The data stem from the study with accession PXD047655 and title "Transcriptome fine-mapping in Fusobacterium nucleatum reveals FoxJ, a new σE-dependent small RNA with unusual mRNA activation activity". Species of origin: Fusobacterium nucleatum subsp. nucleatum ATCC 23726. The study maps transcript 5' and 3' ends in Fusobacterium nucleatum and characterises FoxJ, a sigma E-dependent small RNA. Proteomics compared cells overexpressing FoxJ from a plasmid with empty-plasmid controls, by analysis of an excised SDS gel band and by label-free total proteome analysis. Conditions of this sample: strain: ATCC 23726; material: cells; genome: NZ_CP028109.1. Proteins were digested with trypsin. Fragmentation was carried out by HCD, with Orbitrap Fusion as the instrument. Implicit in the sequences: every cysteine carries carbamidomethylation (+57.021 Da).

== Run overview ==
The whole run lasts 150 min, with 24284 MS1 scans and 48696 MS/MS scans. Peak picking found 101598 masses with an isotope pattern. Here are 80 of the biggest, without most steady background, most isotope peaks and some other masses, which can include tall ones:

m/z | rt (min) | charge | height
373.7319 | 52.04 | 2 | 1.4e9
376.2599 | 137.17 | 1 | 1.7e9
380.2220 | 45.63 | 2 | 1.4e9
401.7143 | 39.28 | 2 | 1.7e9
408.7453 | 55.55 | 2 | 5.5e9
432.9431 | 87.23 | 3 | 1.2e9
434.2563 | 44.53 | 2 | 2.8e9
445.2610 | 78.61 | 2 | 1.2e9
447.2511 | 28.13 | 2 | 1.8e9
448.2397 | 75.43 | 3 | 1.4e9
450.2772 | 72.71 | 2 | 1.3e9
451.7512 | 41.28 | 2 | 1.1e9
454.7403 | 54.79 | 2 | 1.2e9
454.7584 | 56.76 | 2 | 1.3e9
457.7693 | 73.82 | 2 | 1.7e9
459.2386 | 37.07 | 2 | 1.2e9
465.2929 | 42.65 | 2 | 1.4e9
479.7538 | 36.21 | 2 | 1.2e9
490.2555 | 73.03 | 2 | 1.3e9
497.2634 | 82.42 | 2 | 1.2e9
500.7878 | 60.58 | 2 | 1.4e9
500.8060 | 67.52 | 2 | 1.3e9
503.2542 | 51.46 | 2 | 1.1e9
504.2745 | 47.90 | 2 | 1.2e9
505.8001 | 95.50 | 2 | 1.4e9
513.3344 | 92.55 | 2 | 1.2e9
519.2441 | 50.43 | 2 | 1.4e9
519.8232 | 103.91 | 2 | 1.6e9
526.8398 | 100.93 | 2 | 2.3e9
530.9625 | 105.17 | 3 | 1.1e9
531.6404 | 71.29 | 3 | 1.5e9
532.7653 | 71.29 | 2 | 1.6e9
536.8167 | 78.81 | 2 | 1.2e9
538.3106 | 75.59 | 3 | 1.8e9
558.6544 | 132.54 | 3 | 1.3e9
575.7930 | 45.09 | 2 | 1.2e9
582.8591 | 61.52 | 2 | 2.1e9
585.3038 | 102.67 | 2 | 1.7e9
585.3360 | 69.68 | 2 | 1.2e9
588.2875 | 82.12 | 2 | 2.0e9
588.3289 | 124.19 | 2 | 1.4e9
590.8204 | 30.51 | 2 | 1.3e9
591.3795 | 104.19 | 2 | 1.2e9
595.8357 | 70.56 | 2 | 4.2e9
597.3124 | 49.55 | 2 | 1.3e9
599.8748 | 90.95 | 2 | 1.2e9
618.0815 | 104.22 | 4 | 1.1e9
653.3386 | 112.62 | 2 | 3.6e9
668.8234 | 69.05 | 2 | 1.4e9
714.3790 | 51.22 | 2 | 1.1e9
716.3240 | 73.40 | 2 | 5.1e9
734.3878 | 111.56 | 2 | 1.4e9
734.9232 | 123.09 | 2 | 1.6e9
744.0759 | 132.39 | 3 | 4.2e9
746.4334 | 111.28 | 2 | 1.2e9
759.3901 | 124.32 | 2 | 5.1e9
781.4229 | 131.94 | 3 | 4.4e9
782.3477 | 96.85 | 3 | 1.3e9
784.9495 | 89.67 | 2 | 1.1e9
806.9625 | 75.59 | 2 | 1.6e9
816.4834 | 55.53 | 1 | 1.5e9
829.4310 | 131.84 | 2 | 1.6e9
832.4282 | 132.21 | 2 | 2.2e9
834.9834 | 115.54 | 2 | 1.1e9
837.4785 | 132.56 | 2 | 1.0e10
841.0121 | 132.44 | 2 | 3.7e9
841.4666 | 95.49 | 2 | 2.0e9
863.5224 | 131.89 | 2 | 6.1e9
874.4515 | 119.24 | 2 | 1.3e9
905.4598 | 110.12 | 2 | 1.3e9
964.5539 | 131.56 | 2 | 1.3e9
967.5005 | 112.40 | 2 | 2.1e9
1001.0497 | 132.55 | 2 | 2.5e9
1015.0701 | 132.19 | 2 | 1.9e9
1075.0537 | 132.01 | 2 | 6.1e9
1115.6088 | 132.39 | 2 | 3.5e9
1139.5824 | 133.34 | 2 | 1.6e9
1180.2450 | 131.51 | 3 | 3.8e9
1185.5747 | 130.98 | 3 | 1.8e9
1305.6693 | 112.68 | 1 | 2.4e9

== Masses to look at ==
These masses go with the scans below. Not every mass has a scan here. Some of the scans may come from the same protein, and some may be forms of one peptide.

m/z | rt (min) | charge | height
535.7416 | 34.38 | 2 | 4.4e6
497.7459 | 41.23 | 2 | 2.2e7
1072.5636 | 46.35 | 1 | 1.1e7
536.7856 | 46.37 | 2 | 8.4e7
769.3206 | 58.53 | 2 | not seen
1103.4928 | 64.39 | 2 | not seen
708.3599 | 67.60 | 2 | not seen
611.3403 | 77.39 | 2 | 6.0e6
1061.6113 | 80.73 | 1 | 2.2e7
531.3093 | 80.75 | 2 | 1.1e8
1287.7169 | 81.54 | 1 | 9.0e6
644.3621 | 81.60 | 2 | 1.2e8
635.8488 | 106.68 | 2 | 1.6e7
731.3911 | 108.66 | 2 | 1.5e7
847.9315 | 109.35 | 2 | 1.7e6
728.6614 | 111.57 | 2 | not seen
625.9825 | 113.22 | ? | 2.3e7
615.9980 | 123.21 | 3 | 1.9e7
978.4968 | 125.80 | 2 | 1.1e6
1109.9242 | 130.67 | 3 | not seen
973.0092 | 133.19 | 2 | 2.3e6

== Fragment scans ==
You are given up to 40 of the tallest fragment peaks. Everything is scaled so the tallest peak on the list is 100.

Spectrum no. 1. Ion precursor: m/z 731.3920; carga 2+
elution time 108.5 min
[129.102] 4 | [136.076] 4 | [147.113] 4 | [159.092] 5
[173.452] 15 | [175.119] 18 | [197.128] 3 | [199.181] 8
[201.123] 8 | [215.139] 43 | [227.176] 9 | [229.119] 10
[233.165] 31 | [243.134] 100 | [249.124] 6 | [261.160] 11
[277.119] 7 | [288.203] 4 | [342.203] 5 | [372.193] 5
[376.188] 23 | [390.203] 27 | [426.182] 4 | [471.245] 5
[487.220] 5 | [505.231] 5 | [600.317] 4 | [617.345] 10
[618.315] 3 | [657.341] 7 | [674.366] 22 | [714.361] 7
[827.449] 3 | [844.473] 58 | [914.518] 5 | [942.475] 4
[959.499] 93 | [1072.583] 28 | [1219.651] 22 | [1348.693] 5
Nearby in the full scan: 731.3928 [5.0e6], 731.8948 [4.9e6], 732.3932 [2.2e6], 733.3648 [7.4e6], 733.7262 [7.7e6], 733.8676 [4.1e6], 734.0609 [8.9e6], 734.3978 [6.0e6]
Peaks accounted for: b2 at 243.13; y9 at 959.50; y8 at 844.47; a2 at 215.14; int FI-28 at 233.17; y10 at 1072.58; b3 at 390.20; int FID at 376.19; y11 at 1219.65; y6 at 674.37; y1 at 175.12; int FI at 261.16; int ID at 229.12; y5 at 617.35; int ID-28 at 201.12; int EF at 277.12; y6-17 at 657.34; y7-17 at 714.36; int EF-28 at 249.12; int EFID at 505.23; int IDI at 342.20; y12 at 1348.69; b3-18 at 372.19; y9-18^2+ at 471.25; y2 at 288.20; y5-17 at 600.32; y8-17 at 827.45; b5 at 618.32
Potential peptides:
1. IEFIDIGGPTMLR - firm

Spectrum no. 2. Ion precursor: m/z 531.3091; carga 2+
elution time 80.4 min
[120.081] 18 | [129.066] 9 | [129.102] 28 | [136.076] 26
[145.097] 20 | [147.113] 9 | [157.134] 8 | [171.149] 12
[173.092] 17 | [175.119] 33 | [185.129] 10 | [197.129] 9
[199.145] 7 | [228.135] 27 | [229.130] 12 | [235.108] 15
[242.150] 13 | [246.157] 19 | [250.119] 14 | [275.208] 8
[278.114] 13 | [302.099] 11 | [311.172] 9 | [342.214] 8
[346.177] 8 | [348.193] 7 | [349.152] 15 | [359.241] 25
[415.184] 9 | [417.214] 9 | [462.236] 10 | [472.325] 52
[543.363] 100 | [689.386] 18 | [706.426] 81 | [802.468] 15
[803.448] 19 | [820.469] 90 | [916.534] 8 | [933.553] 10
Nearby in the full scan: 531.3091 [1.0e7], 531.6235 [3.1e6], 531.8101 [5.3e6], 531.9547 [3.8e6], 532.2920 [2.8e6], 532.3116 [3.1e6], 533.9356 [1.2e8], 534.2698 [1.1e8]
Peaks accounted for: y5 at 543.36; y7 at 820.47; y6 at 706.43; y4 at 472.33; y1 at 175.12; int LN at 228.14; Y immonium at 136.08; y3 at 359.24; y2 at 246.16; y7-17 at 803.45; int NYA at 349.15; int YA at 235.11; int NY-28 at 250.12; int NY at 278.11; b3 at 242.15; y2-17 at 229.13; int AL at 185.13; int ALNY at 462.24; y8 at 933.55; b2 at 129.07; y8-17 at 916.53; int AL-28 at 157.13; y3-17 at 342.21; int YAL at 348.19
Potential peptides:
1. GALNYALIAR - firm

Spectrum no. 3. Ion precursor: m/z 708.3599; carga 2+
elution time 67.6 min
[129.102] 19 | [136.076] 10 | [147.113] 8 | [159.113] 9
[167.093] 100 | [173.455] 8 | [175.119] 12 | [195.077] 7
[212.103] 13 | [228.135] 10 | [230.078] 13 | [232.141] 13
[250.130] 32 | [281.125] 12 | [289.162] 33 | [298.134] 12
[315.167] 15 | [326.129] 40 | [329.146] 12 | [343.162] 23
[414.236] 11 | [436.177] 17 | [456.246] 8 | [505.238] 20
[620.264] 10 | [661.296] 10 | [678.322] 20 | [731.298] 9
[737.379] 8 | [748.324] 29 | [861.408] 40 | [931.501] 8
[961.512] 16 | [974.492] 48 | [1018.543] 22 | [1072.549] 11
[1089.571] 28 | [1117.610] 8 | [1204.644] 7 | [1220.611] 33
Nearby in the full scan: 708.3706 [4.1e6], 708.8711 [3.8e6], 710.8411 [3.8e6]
Peaks accounted for: y8 at 974.49; y7 at 861.41; y2 at 289.16; y6 at 748.32; int DGGI at 343.16; y4 at 505.24; int DGG at 230.08; y1 at 175.12; b4 at 329.15; int GGI at 228.14; y5 at 620.26; y6-17 at 731.30
Potential peptides:
1. VDGGILIQDTDNR - firm

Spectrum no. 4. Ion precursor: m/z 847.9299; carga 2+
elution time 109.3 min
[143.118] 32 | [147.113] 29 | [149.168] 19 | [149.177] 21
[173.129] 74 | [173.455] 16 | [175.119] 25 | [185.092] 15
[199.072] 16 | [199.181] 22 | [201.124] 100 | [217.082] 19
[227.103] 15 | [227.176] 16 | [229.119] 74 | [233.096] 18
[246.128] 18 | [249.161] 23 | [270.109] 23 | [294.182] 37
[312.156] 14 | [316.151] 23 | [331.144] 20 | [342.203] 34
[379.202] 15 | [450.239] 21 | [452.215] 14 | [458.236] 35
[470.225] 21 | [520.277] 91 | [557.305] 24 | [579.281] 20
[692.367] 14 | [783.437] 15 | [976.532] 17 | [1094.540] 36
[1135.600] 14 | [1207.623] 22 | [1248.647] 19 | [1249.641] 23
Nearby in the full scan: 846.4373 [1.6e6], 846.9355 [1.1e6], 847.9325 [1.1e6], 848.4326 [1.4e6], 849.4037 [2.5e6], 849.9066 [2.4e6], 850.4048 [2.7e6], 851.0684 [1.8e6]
Peaks accounted for: b2 at 201.12; a2 at 173.13; y10 at 1094.54; y1 at 147.11; b3 at 316.15; y11 at 1207.62; y4 at 450.24; b5-18 at 470.23; y5 at 579.28; y3 at 379.20; y6 at 692.37
Potential peptides:
1. SIDTALSDSLIEATMK - firm

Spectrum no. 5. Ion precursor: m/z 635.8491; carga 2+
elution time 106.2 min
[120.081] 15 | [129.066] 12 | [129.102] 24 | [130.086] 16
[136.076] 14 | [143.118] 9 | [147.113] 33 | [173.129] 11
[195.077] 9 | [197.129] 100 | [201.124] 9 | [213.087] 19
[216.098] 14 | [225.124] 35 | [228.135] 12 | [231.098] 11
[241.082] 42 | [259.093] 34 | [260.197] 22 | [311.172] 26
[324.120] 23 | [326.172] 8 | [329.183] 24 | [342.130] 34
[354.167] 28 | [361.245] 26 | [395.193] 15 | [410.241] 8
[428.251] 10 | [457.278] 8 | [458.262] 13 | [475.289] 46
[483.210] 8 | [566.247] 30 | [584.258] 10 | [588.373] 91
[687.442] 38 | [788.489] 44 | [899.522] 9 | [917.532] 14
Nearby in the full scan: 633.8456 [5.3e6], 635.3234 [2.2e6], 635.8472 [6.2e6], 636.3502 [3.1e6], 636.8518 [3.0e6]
Peaks accounted for: a2 at 197.13; y5 at 588.37; y4 at 475.29; y7 at 788.49; int EE-18 at 241.08; y6 at 687.44; b2 at 225.12; int EE at 259.09; y1 at 147.11; b5-18 at 566.25; b3 at 354.17; y3 at 361.25; int LNT-18 at 311.17; int LNT at 329.18; y1-18 at 129.10; y2 at 260.20; int ET-18 at 213.09; y1-17 at 130.09; y8 at 917.53; int NT at 216.10; y4-17 at 458.26; int LN at 228.14; int TV-28 at 173.13; int ET at 231.10; b5 at 584.26; int TVLN at 428.25; int TV at 201.12; y8-18 at 899.52; a3 at 326.17; b4 at 483.21; y4-18 at 457.28
Potential peptides:
1. (-17.03)-QIEETVLNTIK - firm

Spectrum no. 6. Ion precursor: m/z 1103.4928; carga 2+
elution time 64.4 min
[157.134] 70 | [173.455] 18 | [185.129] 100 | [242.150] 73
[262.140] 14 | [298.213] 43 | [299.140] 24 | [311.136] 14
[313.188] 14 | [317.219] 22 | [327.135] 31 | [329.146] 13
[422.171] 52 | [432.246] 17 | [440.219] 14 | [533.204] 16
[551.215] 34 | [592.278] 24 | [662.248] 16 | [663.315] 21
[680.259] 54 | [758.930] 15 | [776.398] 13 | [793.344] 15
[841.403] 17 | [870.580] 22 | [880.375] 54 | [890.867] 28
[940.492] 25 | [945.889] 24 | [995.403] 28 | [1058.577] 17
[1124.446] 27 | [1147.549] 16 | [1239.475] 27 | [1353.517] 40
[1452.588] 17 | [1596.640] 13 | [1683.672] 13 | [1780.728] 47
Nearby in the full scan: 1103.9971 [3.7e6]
Peaks accounted for: b2 at 185.13; int IQ at 242.15; a2 at 157.13; y5 at 680.26; y7 at 880.38; y3 at 422.17; y16 at 1780.73; b3 at 298.21; y11 at 1353.52; y4 at 551.22; y8 at 995.40; y16^2+ at 890.87; y9 at 1124.45; y10 at 1239.48; y17-18^2+ at 945.89; y12 at 1452.59; y5-18 at 662.25; y4-18 at 533.20; y6 at 793.34; y2 at 262.14; y14 at 1596.64; y15 at 1683.67; int VND at 329.15
Potential peptides:
1. AIIQPSGSVNDEDSIEECDK - firm

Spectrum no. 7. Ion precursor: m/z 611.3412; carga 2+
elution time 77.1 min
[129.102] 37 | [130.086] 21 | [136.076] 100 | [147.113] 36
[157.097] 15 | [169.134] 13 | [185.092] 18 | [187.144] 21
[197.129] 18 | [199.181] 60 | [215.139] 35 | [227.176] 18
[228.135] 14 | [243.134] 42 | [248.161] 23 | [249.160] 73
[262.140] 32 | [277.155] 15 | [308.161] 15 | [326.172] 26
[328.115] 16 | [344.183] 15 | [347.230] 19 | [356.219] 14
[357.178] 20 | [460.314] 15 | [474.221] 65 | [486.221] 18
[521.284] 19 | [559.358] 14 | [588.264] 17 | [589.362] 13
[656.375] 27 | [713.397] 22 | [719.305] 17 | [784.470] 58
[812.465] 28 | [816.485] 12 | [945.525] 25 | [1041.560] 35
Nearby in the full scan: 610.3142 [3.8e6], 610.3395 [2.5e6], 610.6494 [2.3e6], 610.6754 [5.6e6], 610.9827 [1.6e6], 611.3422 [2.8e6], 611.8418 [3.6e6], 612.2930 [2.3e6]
Peaks accounted for: Y immonium at 136.08; a2 at 249.16; y1-18 at 129.10; y1 at 147.11; y8 at 945.53; y2 at 248.16; y1-17 at 130.09; int ENL at 357.18; y3 at 347.23; int ENLE at 486.22; b2 at 277.16; y4 at 460.31; int LEI at 356.22; y5 at 589.36; y7 at 816.49
Potential peptides:
1. LYENLEIVTK - firm

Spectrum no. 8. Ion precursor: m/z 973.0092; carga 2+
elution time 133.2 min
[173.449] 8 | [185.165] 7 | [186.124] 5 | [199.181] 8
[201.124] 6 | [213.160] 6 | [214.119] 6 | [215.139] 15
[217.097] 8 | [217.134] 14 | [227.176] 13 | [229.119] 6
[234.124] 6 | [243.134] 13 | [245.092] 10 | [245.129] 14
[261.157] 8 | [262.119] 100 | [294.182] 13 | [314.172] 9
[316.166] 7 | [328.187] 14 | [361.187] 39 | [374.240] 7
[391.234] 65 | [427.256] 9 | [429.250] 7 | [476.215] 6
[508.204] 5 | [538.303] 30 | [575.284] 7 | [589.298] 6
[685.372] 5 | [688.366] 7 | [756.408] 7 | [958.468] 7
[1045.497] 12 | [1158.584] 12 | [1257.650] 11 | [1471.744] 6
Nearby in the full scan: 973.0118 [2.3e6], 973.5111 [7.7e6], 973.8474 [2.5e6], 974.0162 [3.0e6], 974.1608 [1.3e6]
Peaks accounted for: b2 at 262.12; y3 at 391.23; b3 at 361.19; y4 at 538.30; int VID at 328.19; int FP at 245.13; int FP-28 at 217.13; y2 at 294.18; y9 at 1045.50; y10 at 1158.58; y11 at 1257.65; b2-17 at 245.09; int DVV at 314.17; int VIDV at 427.26; y8 at 958.47; y6 at 756.41; b6 at 688.37; int VI-28 at 185.17; y13 at 1471.74; a2 at 234.12; b5 at 589.30; int VI at 213.16; int NV at 214.12; int LS at 201.12; int ID at 229.12; y5 at 685.37; int NV-28 at 186.12
Potential peptides:
1. FNVIDVVLSSDAFFPFK - firm

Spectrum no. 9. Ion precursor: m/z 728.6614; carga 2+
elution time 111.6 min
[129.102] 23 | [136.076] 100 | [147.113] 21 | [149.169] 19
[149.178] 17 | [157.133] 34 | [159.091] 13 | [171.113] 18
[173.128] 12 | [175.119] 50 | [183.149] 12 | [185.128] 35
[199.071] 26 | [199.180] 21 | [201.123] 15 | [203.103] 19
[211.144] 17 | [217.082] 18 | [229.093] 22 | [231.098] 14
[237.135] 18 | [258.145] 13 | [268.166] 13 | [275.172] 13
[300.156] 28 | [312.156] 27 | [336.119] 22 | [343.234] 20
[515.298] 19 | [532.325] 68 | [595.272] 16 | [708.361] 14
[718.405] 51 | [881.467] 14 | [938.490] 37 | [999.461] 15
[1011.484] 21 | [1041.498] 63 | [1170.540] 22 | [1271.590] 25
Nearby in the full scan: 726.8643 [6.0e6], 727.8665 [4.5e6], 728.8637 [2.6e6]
Peaks accounted for: none made
Potential peptides: unidentified

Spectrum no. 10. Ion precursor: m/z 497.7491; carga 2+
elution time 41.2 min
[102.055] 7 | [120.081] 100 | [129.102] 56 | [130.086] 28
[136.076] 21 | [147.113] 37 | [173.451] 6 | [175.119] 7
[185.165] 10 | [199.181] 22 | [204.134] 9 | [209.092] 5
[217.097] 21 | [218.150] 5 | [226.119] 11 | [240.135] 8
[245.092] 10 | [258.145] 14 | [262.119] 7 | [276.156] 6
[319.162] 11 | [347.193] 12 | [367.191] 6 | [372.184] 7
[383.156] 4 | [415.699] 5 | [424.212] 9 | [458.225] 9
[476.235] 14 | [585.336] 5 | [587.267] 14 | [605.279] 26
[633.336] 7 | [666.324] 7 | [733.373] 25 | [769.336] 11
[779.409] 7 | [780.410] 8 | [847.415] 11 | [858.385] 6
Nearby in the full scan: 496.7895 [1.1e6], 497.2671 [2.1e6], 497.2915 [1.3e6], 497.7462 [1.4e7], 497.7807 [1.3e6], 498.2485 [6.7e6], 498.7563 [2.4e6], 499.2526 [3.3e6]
Peaks accounted for: none made
Potential peptides: not identified

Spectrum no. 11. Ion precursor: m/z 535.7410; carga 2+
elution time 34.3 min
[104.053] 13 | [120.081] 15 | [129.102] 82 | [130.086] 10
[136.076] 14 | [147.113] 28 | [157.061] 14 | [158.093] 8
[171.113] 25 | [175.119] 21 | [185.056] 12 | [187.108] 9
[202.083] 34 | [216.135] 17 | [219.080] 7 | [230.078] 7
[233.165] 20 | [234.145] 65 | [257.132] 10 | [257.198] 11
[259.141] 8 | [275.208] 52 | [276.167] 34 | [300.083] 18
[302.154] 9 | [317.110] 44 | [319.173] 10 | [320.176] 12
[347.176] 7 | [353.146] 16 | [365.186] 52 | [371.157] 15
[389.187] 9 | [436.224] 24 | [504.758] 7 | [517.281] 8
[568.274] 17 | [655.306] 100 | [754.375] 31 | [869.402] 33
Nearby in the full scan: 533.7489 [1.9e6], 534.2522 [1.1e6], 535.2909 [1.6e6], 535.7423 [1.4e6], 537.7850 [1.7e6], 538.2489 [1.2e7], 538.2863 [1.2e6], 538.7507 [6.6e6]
Peaks accounted for: y5 at 655.31; b3 at 317.11; y2 at 276.17; b2 at 202.08; y7 at 869.40; y6 at 754.38; y1 at 175.12; b3-17 at 300.08; y4 at 568.27; Y immonium at 136.08; b2-17 at 185.06; int VS at 187.11; y2-17 at 259.14; y1-17 at 158.09; int ND at 230.08
Potential peptides:
1. SNDVSYETR - firm

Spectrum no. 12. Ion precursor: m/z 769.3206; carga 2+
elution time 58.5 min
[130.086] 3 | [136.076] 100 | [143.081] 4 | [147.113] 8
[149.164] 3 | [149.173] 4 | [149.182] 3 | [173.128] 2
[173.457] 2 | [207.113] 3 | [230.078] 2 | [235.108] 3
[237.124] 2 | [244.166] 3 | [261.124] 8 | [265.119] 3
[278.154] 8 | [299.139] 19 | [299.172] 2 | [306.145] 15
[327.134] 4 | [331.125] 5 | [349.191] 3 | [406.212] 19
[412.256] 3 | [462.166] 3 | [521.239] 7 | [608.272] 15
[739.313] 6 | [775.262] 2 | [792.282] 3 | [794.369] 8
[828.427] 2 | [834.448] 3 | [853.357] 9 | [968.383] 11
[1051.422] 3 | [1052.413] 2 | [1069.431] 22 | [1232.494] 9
Peaks accounted for: Y immonium at 136.08; y10 at 1069.43; int YY-28 at 299.14; y4 at 406.21; y6 at 608.27; b3 at 306.15; y9 at 968.38; y8 at 853.36; y11 at 1232.49; y2-17 at 261.12; y1 at 147.11; y2 at 278.15; y5 at 521.24; y7 at 739.31; int TDN at 331.13; b2 at 143.08; int YY at 327.13; y1-17 at 130.09; int YT at 265.12; y10-18 at 1051.42; int AY-28 at 207.11; int TDNM at 462.17; y3 at 349.19; int AY at 235.11; y10-17 at 1052.41; int DN at 230.08; int YT-28 at 237.12
Potential peptides:
1. AAYYTDNMSDGAMK - firm

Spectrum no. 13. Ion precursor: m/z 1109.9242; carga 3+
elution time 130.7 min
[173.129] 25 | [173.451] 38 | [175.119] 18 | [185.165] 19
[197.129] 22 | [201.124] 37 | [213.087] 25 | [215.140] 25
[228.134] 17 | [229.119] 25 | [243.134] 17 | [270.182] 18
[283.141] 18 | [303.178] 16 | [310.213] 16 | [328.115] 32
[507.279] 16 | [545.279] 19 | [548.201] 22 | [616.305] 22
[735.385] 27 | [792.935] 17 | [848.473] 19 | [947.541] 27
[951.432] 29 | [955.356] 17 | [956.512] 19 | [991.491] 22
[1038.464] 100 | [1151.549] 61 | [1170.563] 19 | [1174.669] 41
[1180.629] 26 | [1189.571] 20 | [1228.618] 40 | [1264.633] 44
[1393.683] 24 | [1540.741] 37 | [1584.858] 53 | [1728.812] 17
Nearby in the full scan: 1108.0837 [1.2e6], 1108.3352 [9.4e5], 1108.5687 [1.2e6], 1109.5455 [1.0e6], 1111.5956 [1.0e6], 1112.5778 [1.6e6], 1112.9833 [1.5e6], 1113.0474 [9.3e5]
Peaks accounted for: y16 at 1584.86; y12 at 1174.67; b2 at 201.12; y7 at 735.39; y9 at 947.54; a2 at 173.13; b13-18 at 1170.56; y8 at 848.47; int GIV at 270.18; int PAN at 283.14; y16^2+ at 792.94; int GVA at 228.13; y5 at 507.28
Potential peptides:
1. TVGVAGTLESSDALITVEPANQGGIVIDISSSVK - tentative

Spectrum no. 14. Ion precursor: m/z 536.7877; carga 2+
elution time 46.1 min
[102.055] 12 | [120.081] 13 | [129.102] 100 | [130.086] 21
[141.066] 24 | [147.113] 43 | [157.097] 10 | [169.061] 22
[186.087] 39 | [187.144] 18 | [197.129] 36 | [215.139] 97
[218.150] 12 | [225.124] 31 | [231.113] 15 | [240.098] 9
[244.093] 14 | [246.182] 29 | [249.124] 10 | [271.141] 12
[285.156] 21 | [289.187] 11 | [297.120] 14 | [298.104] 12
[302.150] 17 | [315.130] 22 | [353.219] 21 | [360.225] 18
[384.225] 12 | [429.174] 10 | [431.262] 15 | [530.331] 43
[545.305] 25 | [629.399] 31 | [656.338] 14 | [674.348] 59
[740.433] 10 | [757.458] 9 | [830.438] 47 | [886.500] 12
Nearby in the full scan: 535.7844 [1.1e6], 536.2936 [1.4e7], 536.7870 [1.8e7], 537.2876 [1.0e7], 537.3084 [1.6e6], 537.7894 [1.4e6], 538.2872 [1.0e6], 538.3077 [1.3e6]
Peaks accounted for: y1-18 at 129.10; a2 at 215.14; y6 at 674.35; y8 at 830.44; y1 at 147.11; b2-18 at 225.12; y2 at 246.18; y5 at 545.31; int ANV at 285.16; y1-17 at 130.09; y3 at 360.23; y4 at 431.26; y6-18 at 656.34; int EN at 244.09; a1 at 102.06; int ENAN at 429.17; int GV at 157.10
Potential peptides:
1. ELGVENANVK - firm
Apparently also in the isolation window: ANEQVGNIVK, 2+, precursor 536.29. Ions: b2 at 186.09; b3 at 315.13; y5 at 530.33; y6 at 629.40; y7 at 757.46; y8 at 886.50

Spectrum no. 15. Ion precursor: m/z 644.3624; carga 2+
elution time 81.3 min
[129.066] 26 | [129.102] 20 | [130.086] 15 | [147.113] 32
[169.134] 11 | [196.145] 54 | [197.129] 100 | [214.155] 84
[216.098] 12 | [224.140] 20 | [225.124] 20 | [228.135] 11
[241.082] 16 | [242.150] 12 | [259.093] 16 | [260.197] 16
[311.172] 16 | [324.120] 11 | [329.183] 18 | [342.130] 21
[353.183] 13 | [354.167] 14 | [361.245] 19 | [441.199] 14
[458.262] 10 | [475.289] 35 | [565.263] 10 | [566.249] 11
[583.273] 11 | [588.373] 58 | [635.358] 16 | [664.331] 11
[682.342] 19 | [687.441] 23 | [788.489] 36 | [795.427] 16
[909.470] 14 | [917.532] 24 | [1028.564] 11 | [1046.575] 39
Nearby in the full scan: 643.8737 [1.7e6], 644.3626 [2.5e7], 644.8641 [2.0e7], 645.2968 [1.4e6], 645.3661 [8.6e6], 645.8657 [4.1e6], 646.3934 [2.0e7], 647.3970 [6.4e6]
Relative to scan 5, this peptide measures about 17.03 Da heavier. The peaks in common include scan 5's y1, y2, y3, y4, y5, y6, y7 and y8. Shifted by that mass: that scan's b2 to 242.15.
Peaks accounted for: a2 at 214.16; y5 at 588.37; y9 at 1046.58; y7 at 788.49; y4 at 475.29; y1 at 147.11; y8 at 917.53; y6 at 687.44; b2-18 at 224.14; y1-18 at 129.10; b2-17 at 225.12; y3 at 361.25; b6-18 at 682.34; int LNT at 329.18; int EE-18 at 241.08; int LNT-18 at 311.17; y2 at 260.20; parent-18^2+ at 635.36; int EE at 259.09; b7-18 at 795.43; y1-17 at 130.09; b8-18 at 909.47; b3-17 at 354.17; b3-18 at 353.18; b2 at 242.15; int NT at 216.10; y9-18 at 1028.56; b5-18 at 583.27; int LN at 228.14; y4-17 at 458.26
Potential peptides:
1. QIEETVLNTIK - firm

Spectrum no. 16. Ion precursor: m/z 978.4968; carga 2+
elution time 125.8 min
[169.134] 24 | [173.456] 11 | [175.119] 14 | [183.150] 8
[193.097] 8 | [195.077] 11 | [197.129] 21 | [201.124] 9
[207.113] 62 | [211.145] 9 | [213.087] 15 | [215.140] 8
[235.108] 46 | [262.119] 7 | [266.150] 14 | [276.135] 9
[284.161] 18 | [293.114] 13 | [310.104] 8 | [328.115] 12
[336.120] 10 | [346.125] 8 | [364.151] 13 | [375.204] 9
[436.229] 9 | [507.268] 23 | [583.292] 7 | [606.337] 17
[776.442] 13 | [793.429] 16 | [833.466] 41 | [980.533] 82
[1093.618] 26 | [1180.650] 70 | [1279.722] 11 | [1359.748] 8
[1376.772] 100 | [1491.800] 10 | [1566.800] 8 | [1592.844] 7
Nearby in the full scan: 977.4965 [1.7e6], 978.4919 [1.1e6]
Peaks accounted for: y13 at 1376.77; y9 at 980.53; y11 at 1180.65; a2 at 207.11; b2 at 235.11; y8 at 833.47; y10 at 1093.62; int PV-28 at 169.13; y4 at 507.27; int PV at 197.13; int PVS at 284.16; y5 at 606.34; int DP at 213.09; int PVS-18 at 266.15; y1 at 175.12; b3 at 364.15; int YE at 293.11; y7 at 776.44; int ETD-18 at 328.12; y12 at 1279.72; y14 at 1491.80; int IFGG at 375.20; y3 at 436.23; int SI at 201.12; y13-17 at 1359.75; int ETD at 346.13; y15 at 1592.84; int FN at 262.12
Potential peptides:
1. AYETDPVSIFGGIVAFNR - firm

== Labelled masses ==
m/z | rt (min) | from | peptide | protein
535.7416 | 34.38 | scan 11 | SNDVSYETR | purH
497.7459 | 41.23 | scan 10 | unlabelled | -
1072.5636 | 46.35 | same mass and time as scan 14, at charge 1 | ELGVENANVK | citD
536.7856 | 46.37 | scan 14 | ELGVENANVK | citD
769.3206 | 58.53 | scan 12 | AAYYTDNMSDGAMK | purH
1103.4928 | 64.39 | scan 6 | AIIQPSGSVNDEDSIEECDK | purH
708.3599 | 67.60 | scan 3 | VDGGILIQDTDNR | purH
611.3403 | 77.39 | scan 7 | LYENLEIVTK | purH
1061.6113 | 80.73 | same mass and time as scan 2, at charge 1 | GALNYALIAR | citD
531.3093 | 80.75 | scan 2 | GALNYALIAR | citD
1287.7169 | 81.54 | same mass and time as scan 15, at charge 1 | QIEETVLNTIK | citD
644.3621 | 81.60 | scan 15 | QIEETVLNTIK | citD
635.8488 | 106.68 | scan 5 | (-17.03)-QIEETVLNTIK | citD
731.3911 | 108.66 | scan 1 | IEFIDIGGPTMLR | purH
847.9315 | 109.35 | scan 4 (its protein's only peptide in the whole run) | SIDTALSDSLIEATMK | bdhA (rests on one peptide)
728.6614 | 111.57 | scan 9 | unlabelled | -
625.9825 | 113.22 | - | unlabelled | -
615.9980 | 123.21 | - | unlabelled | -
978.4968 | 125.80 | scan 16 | AYETDPVSIFGGIVAFNR | purH
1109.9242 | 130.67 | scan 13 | TVGVAGTLESSDALITVEPANQGGIVIDISSSVK (uncertain) | a variant or close relative of citD, if the peptide is right
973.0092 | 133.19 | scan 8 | FNVIDVVLSSDAFFPFK | purH

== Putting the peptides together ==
- Scans 1, 3, 6, 7, 8, 11, 12 and 16: 8 peptides of Bifunctional purine biosynthesis protein PurH (purH, D5RA24). These scans cover residues 119-131, 159-167, 218-231, 288-305, 360-382, 441-457 and 470-489 of its 504 residues.
- Scans 2, 5, 14 and 15: 3 peptides of Citrate lyase acyl carrier protein (citD, Q8RDW6). These scans cover residues 44-64 and 69-78 of its 94 residues. Scan 13 may belong here too.